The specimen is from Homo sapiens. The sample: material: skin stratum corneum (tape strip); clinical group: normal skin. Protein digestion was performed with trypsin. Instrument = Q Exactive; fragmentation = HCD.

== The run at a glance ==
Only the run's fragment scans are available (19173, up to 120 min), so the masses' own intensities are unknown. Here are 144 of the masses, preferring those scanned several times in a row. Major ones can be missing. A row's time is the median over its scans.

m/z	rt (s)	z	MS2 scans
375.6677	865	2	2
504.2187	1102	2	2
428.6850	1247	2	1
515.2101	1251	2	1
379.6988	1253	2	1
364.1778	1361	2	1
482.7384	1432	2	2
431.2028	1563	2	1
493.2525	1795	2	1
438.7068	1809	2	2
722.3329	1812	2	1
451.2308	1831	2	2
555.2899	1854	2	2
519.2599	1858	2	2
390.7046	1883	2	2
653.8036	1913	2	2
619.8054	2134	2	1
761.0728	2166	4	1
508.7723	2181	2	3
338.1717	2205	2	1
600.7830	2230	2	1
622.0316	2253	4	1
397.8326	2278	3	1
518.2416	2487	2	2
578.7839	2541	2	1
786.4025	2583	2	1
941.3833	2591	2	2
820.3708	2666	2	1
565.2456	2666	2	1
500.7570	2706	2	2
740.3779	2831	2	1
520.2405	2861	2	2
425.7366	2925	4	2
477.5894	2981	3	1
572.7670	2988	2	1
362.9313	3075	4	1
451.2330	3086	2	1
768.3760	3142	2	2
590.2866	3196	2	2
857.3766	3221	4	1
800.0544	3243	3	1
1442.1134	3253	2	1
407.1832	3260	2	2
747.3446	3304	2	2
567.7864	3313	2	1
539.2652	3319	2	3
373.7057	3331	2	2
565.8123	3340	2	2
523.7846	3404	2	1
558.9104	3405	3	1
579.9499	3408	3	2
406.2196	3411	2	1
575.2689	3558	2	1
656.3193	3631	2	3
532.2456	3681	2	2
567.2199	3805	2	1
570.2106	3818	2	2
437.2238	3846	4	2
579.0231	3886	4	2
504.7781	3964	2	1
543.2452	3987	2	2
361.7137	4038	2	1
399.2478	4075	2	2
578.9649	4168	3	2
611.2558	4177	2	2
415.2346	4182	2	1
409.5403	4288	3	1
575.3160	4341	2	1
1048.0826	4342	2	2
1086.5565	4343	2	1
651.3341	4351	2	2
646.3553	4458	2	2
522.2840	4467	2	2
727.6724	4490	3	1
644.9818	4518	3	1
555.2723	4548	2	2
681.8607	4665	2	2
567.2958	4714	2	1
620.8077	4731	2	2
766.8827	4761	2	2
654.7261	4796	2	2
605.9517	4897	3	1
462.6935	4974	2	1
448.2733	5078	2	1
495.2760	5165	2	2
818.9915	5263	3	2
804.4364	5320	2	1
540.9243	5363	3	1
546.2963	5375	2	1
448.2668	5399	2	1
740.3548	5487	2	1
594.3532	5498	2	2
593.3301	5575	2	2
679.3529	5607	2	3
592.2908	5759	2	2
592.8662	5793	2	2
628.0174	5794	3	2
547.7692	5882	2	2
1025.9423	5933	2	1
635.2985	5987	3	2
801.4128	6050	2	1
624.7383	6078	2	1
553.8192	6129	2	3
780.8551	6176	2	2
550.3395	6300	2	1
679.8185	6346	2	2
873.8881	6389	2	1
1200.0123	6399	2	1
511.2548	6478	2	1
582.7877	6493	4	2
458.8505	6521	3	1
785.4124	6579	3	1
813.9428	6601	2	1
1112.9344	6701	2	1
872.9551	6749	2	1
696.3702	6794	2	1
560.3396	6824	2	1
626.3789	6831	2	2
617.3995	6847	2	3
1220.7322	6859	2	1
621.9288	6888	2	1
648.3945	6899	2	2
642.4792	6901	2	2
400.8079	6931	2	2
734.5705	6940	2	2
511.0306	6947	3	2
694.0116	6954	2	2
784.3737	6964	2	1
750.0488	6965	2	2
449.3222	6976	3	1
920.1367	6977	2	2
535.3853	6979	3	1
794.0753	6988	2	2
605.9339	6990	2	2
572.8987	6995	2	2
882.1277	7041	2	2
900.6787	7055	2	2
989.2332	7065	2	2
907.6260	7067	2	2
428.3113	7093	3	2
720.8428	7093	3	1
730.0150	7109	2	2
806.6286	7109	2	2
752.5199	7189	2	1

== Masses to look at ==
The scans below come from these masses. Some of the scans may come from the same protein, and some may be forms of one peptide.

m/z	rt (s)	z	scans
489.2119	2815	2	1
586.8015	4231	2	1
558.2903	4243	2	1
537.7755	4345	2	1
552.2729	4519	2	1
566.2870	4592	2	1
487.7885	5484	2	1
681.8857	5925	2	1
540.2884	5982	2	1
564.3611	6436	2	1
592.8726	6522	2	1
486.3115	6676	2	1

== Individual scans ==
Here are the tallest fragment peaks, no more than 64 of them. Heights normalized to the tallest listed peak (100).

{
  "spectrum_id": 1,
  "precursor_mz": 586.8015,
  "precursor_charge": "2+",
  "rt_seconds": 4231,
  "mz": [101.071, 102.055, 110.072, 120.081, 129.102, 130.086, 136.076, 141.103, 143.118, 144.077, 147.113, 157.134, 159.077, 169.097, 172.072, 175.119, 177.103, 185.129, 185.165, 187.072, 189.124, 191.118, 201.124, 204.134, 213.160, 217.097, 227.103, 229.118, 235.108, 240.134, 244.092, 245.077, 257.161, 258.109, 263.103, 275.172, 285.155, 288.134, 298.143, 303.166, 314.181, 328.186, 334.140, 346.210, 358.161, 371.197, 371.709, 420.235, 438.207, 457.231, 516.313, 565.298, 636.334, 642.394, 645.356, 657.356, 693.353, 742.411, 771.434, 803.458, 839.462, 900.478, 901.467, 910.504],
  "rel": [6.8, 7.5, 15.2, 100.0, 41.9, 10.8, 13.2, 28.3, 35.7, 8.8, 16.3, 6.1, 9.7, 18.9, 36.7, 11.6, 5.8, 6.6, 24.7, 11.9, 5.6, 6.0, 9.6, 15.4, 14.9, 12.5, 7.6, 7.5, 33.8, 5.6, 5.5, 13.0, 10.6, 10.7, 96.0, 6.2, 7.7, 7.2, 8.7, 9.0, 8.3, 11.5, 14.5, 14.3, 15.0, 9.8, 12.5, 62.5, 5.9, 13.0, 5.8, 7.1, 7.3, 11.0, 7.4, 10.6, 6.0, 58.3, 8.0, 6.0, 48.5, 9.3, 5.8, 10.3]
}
Proposed peptide: no peptide assigned

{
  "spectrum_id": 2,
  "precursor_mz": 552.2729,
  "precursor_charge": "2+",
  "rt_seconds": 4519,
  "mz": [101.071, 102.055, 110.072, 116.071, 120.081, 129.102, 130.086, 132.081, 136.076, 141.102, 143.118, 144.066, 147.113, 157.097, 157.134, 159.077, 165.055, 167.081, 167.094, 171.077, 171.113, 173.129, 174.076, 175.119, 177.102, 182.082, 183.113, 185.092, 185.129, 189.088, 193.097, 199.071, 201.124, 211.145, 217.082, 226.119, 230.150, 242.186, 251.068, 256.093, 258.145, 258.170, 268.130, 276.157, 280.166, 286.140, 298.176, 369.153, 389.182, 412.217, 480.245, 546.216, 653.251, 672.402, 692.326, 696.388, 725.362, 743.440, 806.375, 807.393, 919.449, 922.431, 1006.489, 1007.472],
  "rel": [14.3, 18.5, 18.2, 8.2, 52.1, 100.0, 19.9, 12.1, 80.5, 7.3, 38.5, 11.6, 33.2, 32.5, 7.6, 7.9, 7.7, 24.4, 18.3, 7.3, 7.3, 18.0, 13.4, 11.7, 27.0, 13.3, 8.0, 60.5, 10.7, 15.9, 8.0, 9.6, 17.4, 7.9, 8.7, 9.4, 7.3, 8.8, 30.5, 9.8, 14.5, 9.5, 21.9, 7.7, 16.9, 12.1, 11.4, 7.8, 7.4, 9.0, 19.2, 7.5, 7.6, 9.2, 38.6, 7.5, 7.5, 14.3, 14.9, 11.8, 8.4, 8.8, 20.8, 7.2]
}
Proposed peptide: PSLNPDGFEK
Assignment confidence: 99%
From: Carboxypeptidase E (CPE, P16870)
Assigned peaks: 129.102 [y1-H2O], 185.092 [b2], 120.081 [imm F], 692.326 [y6], 147.113 [y1], 157.097 [a2], 167.081 [b2-H2O], 1006.489 [y9], 130.086 [y1-NH3], 480.245 [y4], 102.055 [imm E], 280.166 [b3-H2O], 806.375 [y7], 258.145 [y2-H2O], 298.176 [b3], 412.217 [b4], 919.449 [y8], 276.157 [y2], 546.216 [internal PDGFE]

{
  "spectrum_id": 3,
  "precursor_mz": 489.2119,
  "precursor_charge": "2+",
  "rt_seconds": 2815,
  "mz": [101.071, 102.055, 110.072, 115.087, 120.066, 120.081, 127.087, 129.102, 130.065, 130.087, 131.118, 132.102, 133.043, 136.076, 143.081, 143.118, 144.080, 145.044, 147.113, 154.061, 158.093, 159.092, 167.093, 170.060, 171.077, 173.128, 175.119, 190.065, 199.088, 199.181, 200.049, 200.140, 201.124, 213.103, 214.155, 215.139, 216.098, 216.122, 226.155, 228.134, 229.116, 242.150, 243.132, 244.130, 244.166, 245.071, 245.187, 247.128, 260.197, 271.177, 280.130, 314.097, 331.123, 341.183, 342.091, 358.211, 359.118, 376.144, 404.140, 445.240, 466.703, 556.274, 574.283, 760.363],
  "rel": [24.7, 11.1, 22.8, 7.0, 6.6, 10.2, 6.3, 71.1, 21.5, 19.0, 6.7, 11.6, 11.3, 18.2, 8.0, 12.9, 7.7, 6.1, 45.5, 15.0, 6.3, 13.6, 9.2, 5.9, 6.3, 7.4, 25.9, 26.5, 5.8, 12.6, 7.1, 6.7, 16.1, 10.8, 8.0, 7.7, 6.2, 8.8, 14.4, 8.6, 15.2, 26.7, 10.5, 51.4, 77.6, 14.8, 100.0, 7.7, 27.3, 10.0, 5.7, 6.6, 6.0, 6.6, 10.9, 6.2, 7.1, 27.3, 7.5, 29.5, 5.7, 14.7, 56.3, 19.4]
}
Proposed peptide: (cam)-C(cam)WESNPK
Assignment confidence: 90%
From: Beta-hexosaminidase subunit beta (HEXB, P07686)
Assigned peaks: 244.166 [y2], 129.102 [y1-H2O], 574.283 [y5], 147.113 [y1], 445.240 [y4], 376.144 [a2], 190.065 [a1], 760.363 [y6], 130.087 [y1-NH3], 556.274 [y5-H2O], 226.155 [y2-H2O], 159.092 [imm W], 133.043 [imm C(cam)], 102.055 [imm E], 404.140 [b2], 341.183 [y3-NH3], 358.211 [y3], 331.123 [internal ESN]

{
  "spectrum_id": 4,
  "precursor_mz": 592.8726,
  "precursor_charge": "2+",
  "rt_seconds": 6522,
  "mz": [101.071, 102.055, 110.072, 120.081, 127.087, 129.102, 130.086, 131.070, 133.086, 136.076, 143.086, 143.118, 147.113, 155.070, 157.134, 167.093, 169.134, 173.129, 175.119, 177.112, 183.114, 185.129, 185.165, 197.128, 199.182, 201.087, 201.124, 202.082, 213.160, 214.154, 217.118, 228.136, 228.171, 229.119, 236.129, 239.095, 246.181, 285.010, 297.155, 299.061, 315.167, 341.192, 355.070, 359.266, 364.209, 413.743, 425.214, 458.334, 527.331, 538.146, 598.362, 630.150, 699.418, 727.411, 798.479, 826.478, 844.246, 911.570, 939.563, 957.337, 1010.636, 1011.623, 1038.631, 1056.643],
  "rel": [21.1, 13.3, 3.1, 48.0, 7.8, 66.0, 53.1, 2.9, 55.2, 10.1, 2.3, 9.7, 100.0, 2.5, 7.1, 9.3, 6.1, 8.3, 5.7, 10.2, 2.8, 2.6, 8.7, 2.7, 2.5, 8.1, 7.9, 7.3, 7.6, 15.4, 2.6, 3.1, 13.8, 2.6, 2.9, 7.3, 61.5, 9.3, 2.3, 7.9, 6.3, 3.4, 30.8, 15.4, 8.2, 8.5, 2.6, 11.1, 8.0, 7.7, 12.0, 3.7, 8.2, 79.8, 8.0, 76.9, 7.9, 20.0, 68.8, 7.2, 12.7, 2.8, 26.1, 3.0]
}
Proposed peptide: none found

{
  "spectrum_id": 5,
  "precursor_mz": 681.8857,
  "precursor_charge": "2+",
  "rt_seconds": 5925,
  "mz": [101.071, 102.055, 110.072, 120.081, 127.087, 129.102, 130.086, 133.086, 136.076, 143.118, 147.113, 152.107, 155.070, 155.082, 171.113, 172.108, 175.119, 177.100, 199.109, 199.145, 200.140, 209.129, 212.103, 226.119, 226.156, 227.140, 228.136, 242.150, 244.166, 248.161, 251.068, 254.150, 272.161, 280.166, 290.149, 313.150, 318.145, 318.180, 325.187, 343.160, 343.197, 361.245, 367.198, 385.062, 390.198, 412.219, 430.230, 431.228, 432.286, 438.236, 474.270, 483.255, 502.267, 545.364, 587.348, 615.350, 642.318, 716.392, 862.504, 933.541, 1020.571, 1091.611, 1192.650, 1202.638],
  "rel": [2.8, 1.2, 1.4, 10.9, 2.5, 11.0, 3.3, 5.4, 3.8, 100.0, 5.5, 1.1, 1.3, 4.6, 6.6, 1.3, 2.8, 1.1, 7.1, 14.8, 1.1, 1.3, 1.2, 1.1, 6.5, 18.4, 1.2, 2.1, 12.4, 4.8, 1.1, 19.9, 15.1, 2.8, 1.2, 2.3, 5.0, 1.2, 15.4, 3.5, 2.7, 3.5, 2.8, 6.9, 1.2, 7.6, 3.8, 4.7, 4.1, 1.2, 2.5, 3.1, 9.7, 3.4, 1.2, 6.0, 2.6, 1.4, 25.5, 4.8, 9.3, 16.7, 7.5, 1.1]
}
Proposed peptide: (cam)-LTASAPGYLAITK
Assignment confidence: 85%
From: Carboxypeptidase E (CPE, P16870)
Assigned peaks: 143.118 [a1], 862.504 [y8], 254.150 [b2-H2O], 1091.611 [y11], 325.187 [b3-H2O], 272.161 [b2], 244.166 [a2], 129.102 [y1-H2O], 502.267 [internal PGYLA], 1020.571 [y10], 412.219 [b4-H2O], 1192.650 [y12], 171.113 [b1], 615.350 [internal PGYLAI], 147.113 [y1], 318.145 [internal PGY], 248.161 [y2], 933.541 [y9], 431.228 [internal PGYL], 155.082 [internal PG], 432.286 [y4], 136.076 [imm Y], 430.230 [b4], 361.245 [y3], 545.364 [y5], 130.086 [y1-NH3], 483.255 [b5-H2O], 343.197 [b3], 127.087 [internal PG-CO], 313.150 [internal SAPG], 226.119 [internal APG]

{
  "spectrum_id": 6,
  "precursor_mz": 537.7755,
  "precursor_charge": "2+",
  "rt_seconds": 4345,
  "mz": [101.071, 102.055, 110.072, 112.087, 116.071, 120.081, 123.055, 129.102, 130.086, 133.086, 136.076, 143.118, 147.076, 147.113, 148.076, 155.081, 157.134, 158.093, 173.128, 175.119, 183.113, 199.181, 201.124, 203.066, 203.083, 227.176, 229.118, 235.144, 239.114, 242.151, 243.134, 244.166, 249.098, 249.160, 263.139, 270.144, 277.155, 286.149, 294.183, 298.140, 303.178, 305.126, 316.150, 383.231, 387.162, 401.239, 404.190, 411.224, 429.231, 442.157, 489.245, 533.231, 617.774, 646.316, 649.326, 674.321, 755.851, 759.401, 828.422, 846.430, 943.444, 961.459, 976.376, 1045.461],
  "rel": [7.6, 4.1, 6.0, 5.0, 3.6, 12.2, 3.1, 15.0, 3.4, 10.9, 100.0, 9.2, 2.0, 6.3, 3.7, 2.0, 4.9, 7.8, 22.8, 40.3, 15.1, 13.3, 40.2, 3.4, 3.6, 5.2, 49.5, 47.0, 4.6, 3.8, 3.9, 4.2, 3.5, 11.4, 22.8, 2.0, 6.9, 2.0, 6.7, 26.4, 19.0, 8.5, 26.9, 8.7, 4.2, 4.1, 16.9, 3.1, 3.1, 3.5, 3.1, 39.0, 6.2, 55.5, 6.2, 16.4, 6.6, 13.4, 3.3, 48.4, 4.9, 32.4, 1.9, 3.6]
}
Proposed peptide: IDSLLENDR
Assignment confidence: 99%
From: Clusterin (CLU, P10909)
Assigned peaks: 646.316 [y5], 229.118 [b2], 846.430 [y7], 175.119 [y1], 201.124 [a2], 533.231 [y4], 961.459 [y8], 316.150 [b3], 298.140 [b3-H2O], 404.190 [y3], 759.401 [y6], 199.181 [internal LL-CO], 158.093 [y1-NH3], 227.176 [internal LL], 112.087 [imm R-NH3], 943.444 [y8-H2O], 387.162 [y3-NH3], 401.239 [a4], 102.055 [imm E], 243.134 [internal LE], 203.066 [internal DS], 828.422 [y7-H2O], 429.231 [b4], 411.224 [b4-H2O]

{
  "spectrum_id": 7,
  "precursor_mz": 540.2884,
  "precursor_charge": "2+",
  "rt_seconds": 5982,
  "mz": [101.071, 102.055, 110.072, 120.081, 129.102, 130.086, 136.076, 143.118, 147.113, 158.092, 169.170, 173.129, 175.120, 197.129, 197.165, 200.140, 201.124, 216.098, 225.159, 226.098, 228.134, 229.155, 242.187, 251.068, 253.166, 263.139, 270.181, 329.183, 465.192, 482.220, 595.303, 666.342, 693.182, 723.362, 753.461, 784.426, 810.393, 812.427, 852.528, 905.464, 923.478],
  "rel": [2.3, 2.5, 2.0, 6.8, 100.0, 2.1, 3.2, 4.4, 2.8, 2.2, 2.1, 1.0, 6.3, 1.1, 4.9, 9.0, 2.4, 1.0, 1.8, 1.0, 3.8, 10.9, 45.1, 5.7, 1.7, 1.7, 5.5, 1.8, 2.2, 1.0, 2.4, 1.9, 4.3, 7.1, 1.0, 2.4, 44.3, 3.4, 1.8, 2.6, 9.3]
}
Proposed peptide: (cam)-VLSGALC(cam)FR
Assignment confidence: 90%
From: Interleukin-36 receptor antagonist protein (IL36RN, Q9UBH0)
Assigned peaks: 129.102 [a1], 242.187 [a2], 810.393 [y7], 923.478 [y8], 723.362 [y6], 120.081 [imm F], 175.120 [y1], 270.181 [b2], 905.464 [b8], 201.124 [internal LS], 595.303 [y4], 465.192 [y3-NH3], 158.092 [y1-NH3], 666.342 [y5], 329.183 [internal LSGA], 173.129 [internal LS-CO], 216.098 [internal SGA], 482.220 [y3]

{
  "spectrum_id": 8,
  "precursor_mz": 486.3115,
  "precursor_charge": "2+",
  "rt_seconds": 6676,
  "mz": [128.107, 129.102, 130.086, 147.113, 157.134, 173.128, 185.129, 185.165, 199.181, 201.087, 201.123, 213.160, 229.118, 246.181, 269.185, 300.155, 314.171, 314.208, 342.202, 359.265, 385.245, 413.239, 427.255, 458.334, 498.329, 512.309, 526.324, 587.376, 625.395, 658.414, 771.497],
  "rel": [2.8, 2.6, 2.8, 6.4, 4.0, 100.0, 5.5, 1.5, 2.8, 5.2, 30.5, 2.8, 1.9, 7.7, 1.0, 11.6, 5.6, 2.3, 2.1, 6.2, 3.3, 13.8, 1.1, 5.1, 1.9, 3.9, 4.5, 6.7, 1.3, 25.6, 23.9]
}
Proposed peptide: SLIAEVLVK
Assignment confidence: 99%
From: Secretoglobin family 1D member 2 (SCGB1D2, O95969)
Assigned peaks: 173.128 [a2], 201.123 [b2], 658.414 [y6], 771.497 [y7], 413.239 [internal IAEV], 300.155 [internal AEV], 246.181 [y2], 587.376 [y5], 147.113 [y1], 359.265 [y3], 314.171 [internal IAE], 185.129 [internal IA], 201.087 [internal AE], 458.334 [y4], 157.134 [internal IA-CO], 385.245 [b4], 130.086 [y1-NH3], 213.160 [internal VL], 129.102 [y1-H2O], 314.208 [b3], 342.202 [internal EVL], 229.118 [internal EV], 185.165 [internal VL-CO], 427.255 [internal LIAE]

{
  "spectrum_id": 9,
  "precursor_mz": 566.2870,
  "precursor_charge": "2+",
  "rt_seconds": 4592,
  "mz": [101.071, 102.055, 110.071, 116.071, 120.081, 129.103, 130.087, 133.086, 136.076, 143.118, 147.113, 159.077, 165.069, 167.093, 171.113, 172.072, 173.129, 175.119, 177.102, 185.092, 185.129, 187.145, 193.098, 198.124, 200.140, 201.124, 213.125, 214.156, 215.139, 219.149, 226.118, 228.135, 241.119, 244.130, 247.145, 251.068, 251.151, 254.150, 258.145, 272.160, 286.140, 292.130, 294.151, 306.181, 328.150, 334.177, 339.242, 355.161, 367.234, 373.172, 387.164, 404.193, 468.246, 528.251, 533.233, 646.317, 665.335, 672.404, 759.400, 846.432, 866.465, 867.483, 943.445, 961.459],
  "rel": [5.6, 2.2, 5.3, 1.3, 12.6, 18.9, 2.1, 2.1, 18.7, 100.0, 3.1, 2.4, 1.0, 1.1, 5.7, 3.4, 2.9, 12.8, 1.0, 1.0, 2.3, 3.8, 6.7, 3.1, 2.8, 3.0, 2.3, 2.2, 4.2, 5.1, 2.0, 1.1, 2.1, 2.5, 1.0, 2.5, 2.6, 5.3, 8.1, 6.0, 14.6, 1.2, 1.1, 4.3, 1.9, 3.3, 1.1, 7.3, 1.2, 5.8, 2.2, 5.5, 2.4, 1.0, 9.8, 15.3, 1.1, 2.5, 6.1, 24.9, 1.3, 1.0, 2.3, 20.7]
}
Against scan 6, this peptide measures about 57.02 Da heavier. Shared peaks include that scan's y1, y3, y4, y5, y6, y7 and y8. Shifted by that mass: scan 6's b2 to 286.140, b3 to 373.172.
Proposed peptide: (cam)-IDSLLENDR
Assignment confidence: 80%
From: Clusterin (CLU, P10909), if the peptide is right
Assigned peaks: 143.118 [a1], 846.432 [y7], 961.459 [y8], 646.317 [y5], 286.140 [b2], 175.119 [y1], 533.233 [y4], 258.145 [a2], 355.161 [b3-H2O], 759.400 [y6], 373.172 [b3], 171.113 [b1], 404.193 [y3], 201.124 [internal SL], 173.129 [internal SL-CO], 468.246 [b4-H2O], 943.445 [y8-H2O], 387.164 [y3-NH3], 102.055 [imm E]

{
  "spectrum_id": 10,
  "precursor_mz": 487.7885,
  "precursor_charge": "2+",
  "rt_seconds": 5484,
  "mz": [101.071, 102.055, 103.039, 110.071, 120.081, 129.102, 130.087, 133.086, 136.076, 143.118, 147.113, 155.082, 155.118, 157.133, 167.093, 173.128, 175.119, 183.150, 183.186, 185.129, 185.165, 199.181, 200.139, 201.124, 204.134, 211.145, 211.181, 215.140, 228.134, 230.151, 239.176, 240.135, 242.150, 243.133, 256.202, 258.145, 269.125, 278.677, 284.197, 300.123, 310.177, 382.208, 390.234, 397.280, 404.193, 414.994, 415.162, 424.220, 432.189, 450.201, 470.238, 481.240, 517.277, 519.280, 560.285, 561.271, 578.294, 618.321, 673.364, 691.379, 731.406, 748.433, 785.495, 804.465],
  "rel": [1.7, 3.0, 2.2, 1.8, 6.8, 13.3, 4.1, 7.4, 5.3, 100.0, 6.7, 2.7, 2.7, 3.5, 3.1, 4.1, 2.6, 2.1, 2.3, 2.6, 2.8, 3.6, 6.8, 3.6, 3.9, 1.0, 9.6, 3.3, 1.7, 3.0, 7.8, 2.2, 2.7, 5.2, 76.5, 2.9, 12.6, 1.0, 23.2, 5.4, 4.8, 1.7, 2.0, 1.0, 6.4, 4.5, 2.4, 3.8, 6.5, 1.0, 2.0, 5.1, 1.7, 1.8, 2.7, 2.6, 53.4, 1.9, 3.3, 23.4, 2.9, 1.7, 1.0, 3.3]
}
Proposed peptide: (cam)-LLIPGNYK
Assignment confidence: 85%
From: Carboxypeptidase E (CPE, P16870)
Assigned peaks: 143.118 [a1], 256.202 [a2], 578.294 [y5], 691.379 [y6], 284.197 [b2], 129.102 [y1-H2O], 269.125 [internal PGN], 147.113 [y1], 432.189 [internal PGNY], 136.076 [imm Y], 481.240 [y4], 310.177 [y2], 130.087 [y1-NH3], 424.220 [y3], 804.465 [y7], 155.082 [internal PG], 561.271 [y5-NH3], 183.150 [internal IP-CO], 382.208 [internal IPGN], 397.280 [b3], 211.145 [internal IP]

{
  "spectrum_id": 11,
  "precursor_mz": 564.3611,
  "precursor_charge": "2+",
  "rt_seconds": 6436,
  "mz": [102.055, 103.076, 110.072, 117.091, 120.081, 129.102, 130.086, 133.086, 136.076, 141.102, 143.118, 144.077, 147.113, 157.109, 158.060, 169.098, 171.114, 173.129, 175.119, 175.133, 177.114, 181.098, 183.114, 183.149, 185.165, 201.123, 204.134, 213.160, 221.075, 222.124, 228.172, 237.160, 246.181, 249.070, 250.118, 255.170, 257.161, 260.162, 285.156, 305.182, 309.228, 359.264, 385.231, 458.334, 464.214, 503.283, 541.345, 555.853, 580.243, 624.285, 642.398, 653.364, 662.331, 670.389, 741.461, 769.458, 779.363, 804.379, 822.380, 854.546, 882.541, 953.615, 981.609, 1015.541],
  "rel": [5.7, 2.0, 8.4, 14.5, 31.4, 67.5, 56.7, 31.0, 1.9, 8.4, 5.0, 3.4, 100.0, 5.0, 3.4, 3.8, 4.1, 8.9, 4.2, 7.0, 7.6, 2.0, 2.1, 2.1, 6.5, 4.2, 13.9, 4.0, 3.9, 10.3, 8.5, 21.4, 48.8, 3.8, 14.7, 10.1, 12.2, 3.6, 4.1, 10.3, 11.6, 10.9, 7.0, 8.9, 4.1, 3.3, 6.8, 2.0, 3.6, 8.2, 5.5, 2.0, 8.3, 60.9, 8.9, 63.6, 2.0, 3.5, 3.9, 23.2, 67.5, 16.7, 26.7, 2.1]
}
Against scan 8, this peptide measures about 156.10 Da heavier. Shared peaks include that scan's y1, y2, y3 and y4. Moved by the same mass: scan 8's b4 to 541.345 (b5 here).
Proposed peptide: RSLIAEVLVK
Assignment confidence: 98%
From: Secretoglobin family 1D member 2 (SCGB1D2, O95969)
Assigned peaks: 147.113 [y1], 882.541 [b8], 129.102 [y1-H2O], 769.458 [b7], 670.389 [b6], 130.086 [y1-NH3], 246.181 [y2], 981.609 [b9], 854.546 [a8], 953.615 [a9], 359.264 [y3], 173.129 [internal SL-CO], 458.334 [y4], 741.461 [a7], 228.172 [y2-H2O], 385.231 [b7^2], 541.345 [b5], 185.165 [internal VL-CO], 102.055 [imm E], 642.398 [a6], 201.123 [internal SL], 213.160 [internal VL], 183.114 [internal SL-H2O], 555.853 [precursor-NH3^2], 653.364 [b6-NH3]

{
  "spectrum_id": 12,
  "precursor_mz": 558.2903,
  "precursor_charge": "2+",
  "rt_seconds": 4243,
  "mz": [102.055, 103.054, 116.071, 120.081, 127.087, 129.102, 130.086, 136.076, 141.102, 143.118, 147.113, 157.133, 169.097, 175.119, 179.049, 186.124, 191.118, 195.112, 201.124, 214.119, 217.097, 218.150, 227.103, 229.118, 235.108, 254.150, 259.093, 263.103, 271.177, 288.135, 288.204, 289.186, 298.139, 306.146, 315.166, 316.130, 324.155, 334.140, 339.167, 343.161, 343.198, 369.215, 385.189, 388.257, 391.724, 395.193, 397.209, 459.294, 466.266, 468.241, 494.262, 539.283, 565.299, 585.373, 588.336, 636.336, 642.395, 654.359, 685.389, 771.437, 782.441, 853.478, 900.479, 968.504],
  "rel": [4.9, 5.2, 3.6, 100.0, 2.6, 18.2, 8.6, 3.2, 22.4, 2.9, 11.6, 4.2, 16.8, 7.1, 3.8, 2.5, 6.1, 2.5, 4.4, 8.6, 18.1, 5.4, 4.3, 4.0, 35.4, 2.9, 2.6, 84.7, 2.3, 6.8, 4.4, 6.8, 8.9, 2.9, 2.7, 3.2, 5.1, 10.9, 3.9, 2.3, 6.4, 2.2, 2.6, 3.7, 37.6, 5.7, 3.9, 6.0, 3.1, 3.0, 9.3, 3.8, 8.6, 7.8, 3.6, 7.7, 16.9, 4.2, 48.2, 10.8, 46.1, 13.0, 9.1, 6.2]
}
Proposed peptide: FDAPPEAVAAK
Assignment confidence: 99%
From: Secretoglobin family 1D member 2 (SCGB1D2, O95969)
Assigned peaks: 120.081 [imm F], 263.103 [b2], 685.389 [y7], 782.441 [y8], 391.724 [y8^2], 235.108 [a2], 141.102 [internal AP-CO], 129.102 [y1-H2O], 169.097 [internal AP], 853.478 [y9], 147.113 [y1], 334.140 [b3], 494.262 [internal PPEAV], 298.139 [internal PEA], 130.086 [y1-NH3], 565.299 [internal PPEAVA], 289.186 [y3], 343.198 [y7^2], 968.504 [y10], 459.294 [y5], 395.193 [internal APPE], 218.150 [y2], 324.155 [internal PPE], 102.055 [imm E], 201.124 [y2-NH3], 227.103 [internal PE], 397.209 [internal PEAV], 539.283 [internal PEAVAA], 388.257 [y4], 588.336 [y6], 316.130 [b3-H2O], 306.146 [a3], 195.112 [internal PP], 271.177 [y3-H2O]

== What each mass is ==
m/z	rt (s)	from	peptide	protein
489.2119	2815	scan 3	(cam)-C(cam)WESNPK	HEXB
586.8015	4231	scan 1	unknown	-
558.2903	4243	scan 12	FDAPPEAVAAK	SCGB1D2
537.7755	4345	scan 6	IDSLLENDR	CLU
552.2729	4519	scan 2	PSLNPDGFEK	CPE
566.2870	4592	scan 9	(cam)-IDSLLENDR (uncertain)	CLU, if the peptide is right
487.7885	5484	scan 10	(cam)-LLIPGNYK	CPE
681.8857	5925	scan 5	(cam)-LTASAPGYLAITK	CPE
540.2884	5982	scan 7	(cam)-VLSGALC(cam)FR	IL36RN
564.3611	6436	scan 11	RSLIAEVLVK	SCGB1D2
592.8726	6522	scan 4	unknown	-
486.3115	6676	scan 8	SLIAEVLVK	SCGB1D2

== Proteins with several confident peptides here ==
- Scans 2, 5 and 10: 3 peptides of Carboxypeptidase E (CPE, P16870). These scans cover residues 155-164 and 413-433 of its 476 residues.
- Scans 8, 11 and 12: 3 peptides of Secretoglobin family 1D member 2 (SCGB1D2, O95969). These scans cover residues 49-59 and 74-83 of its 90 residues.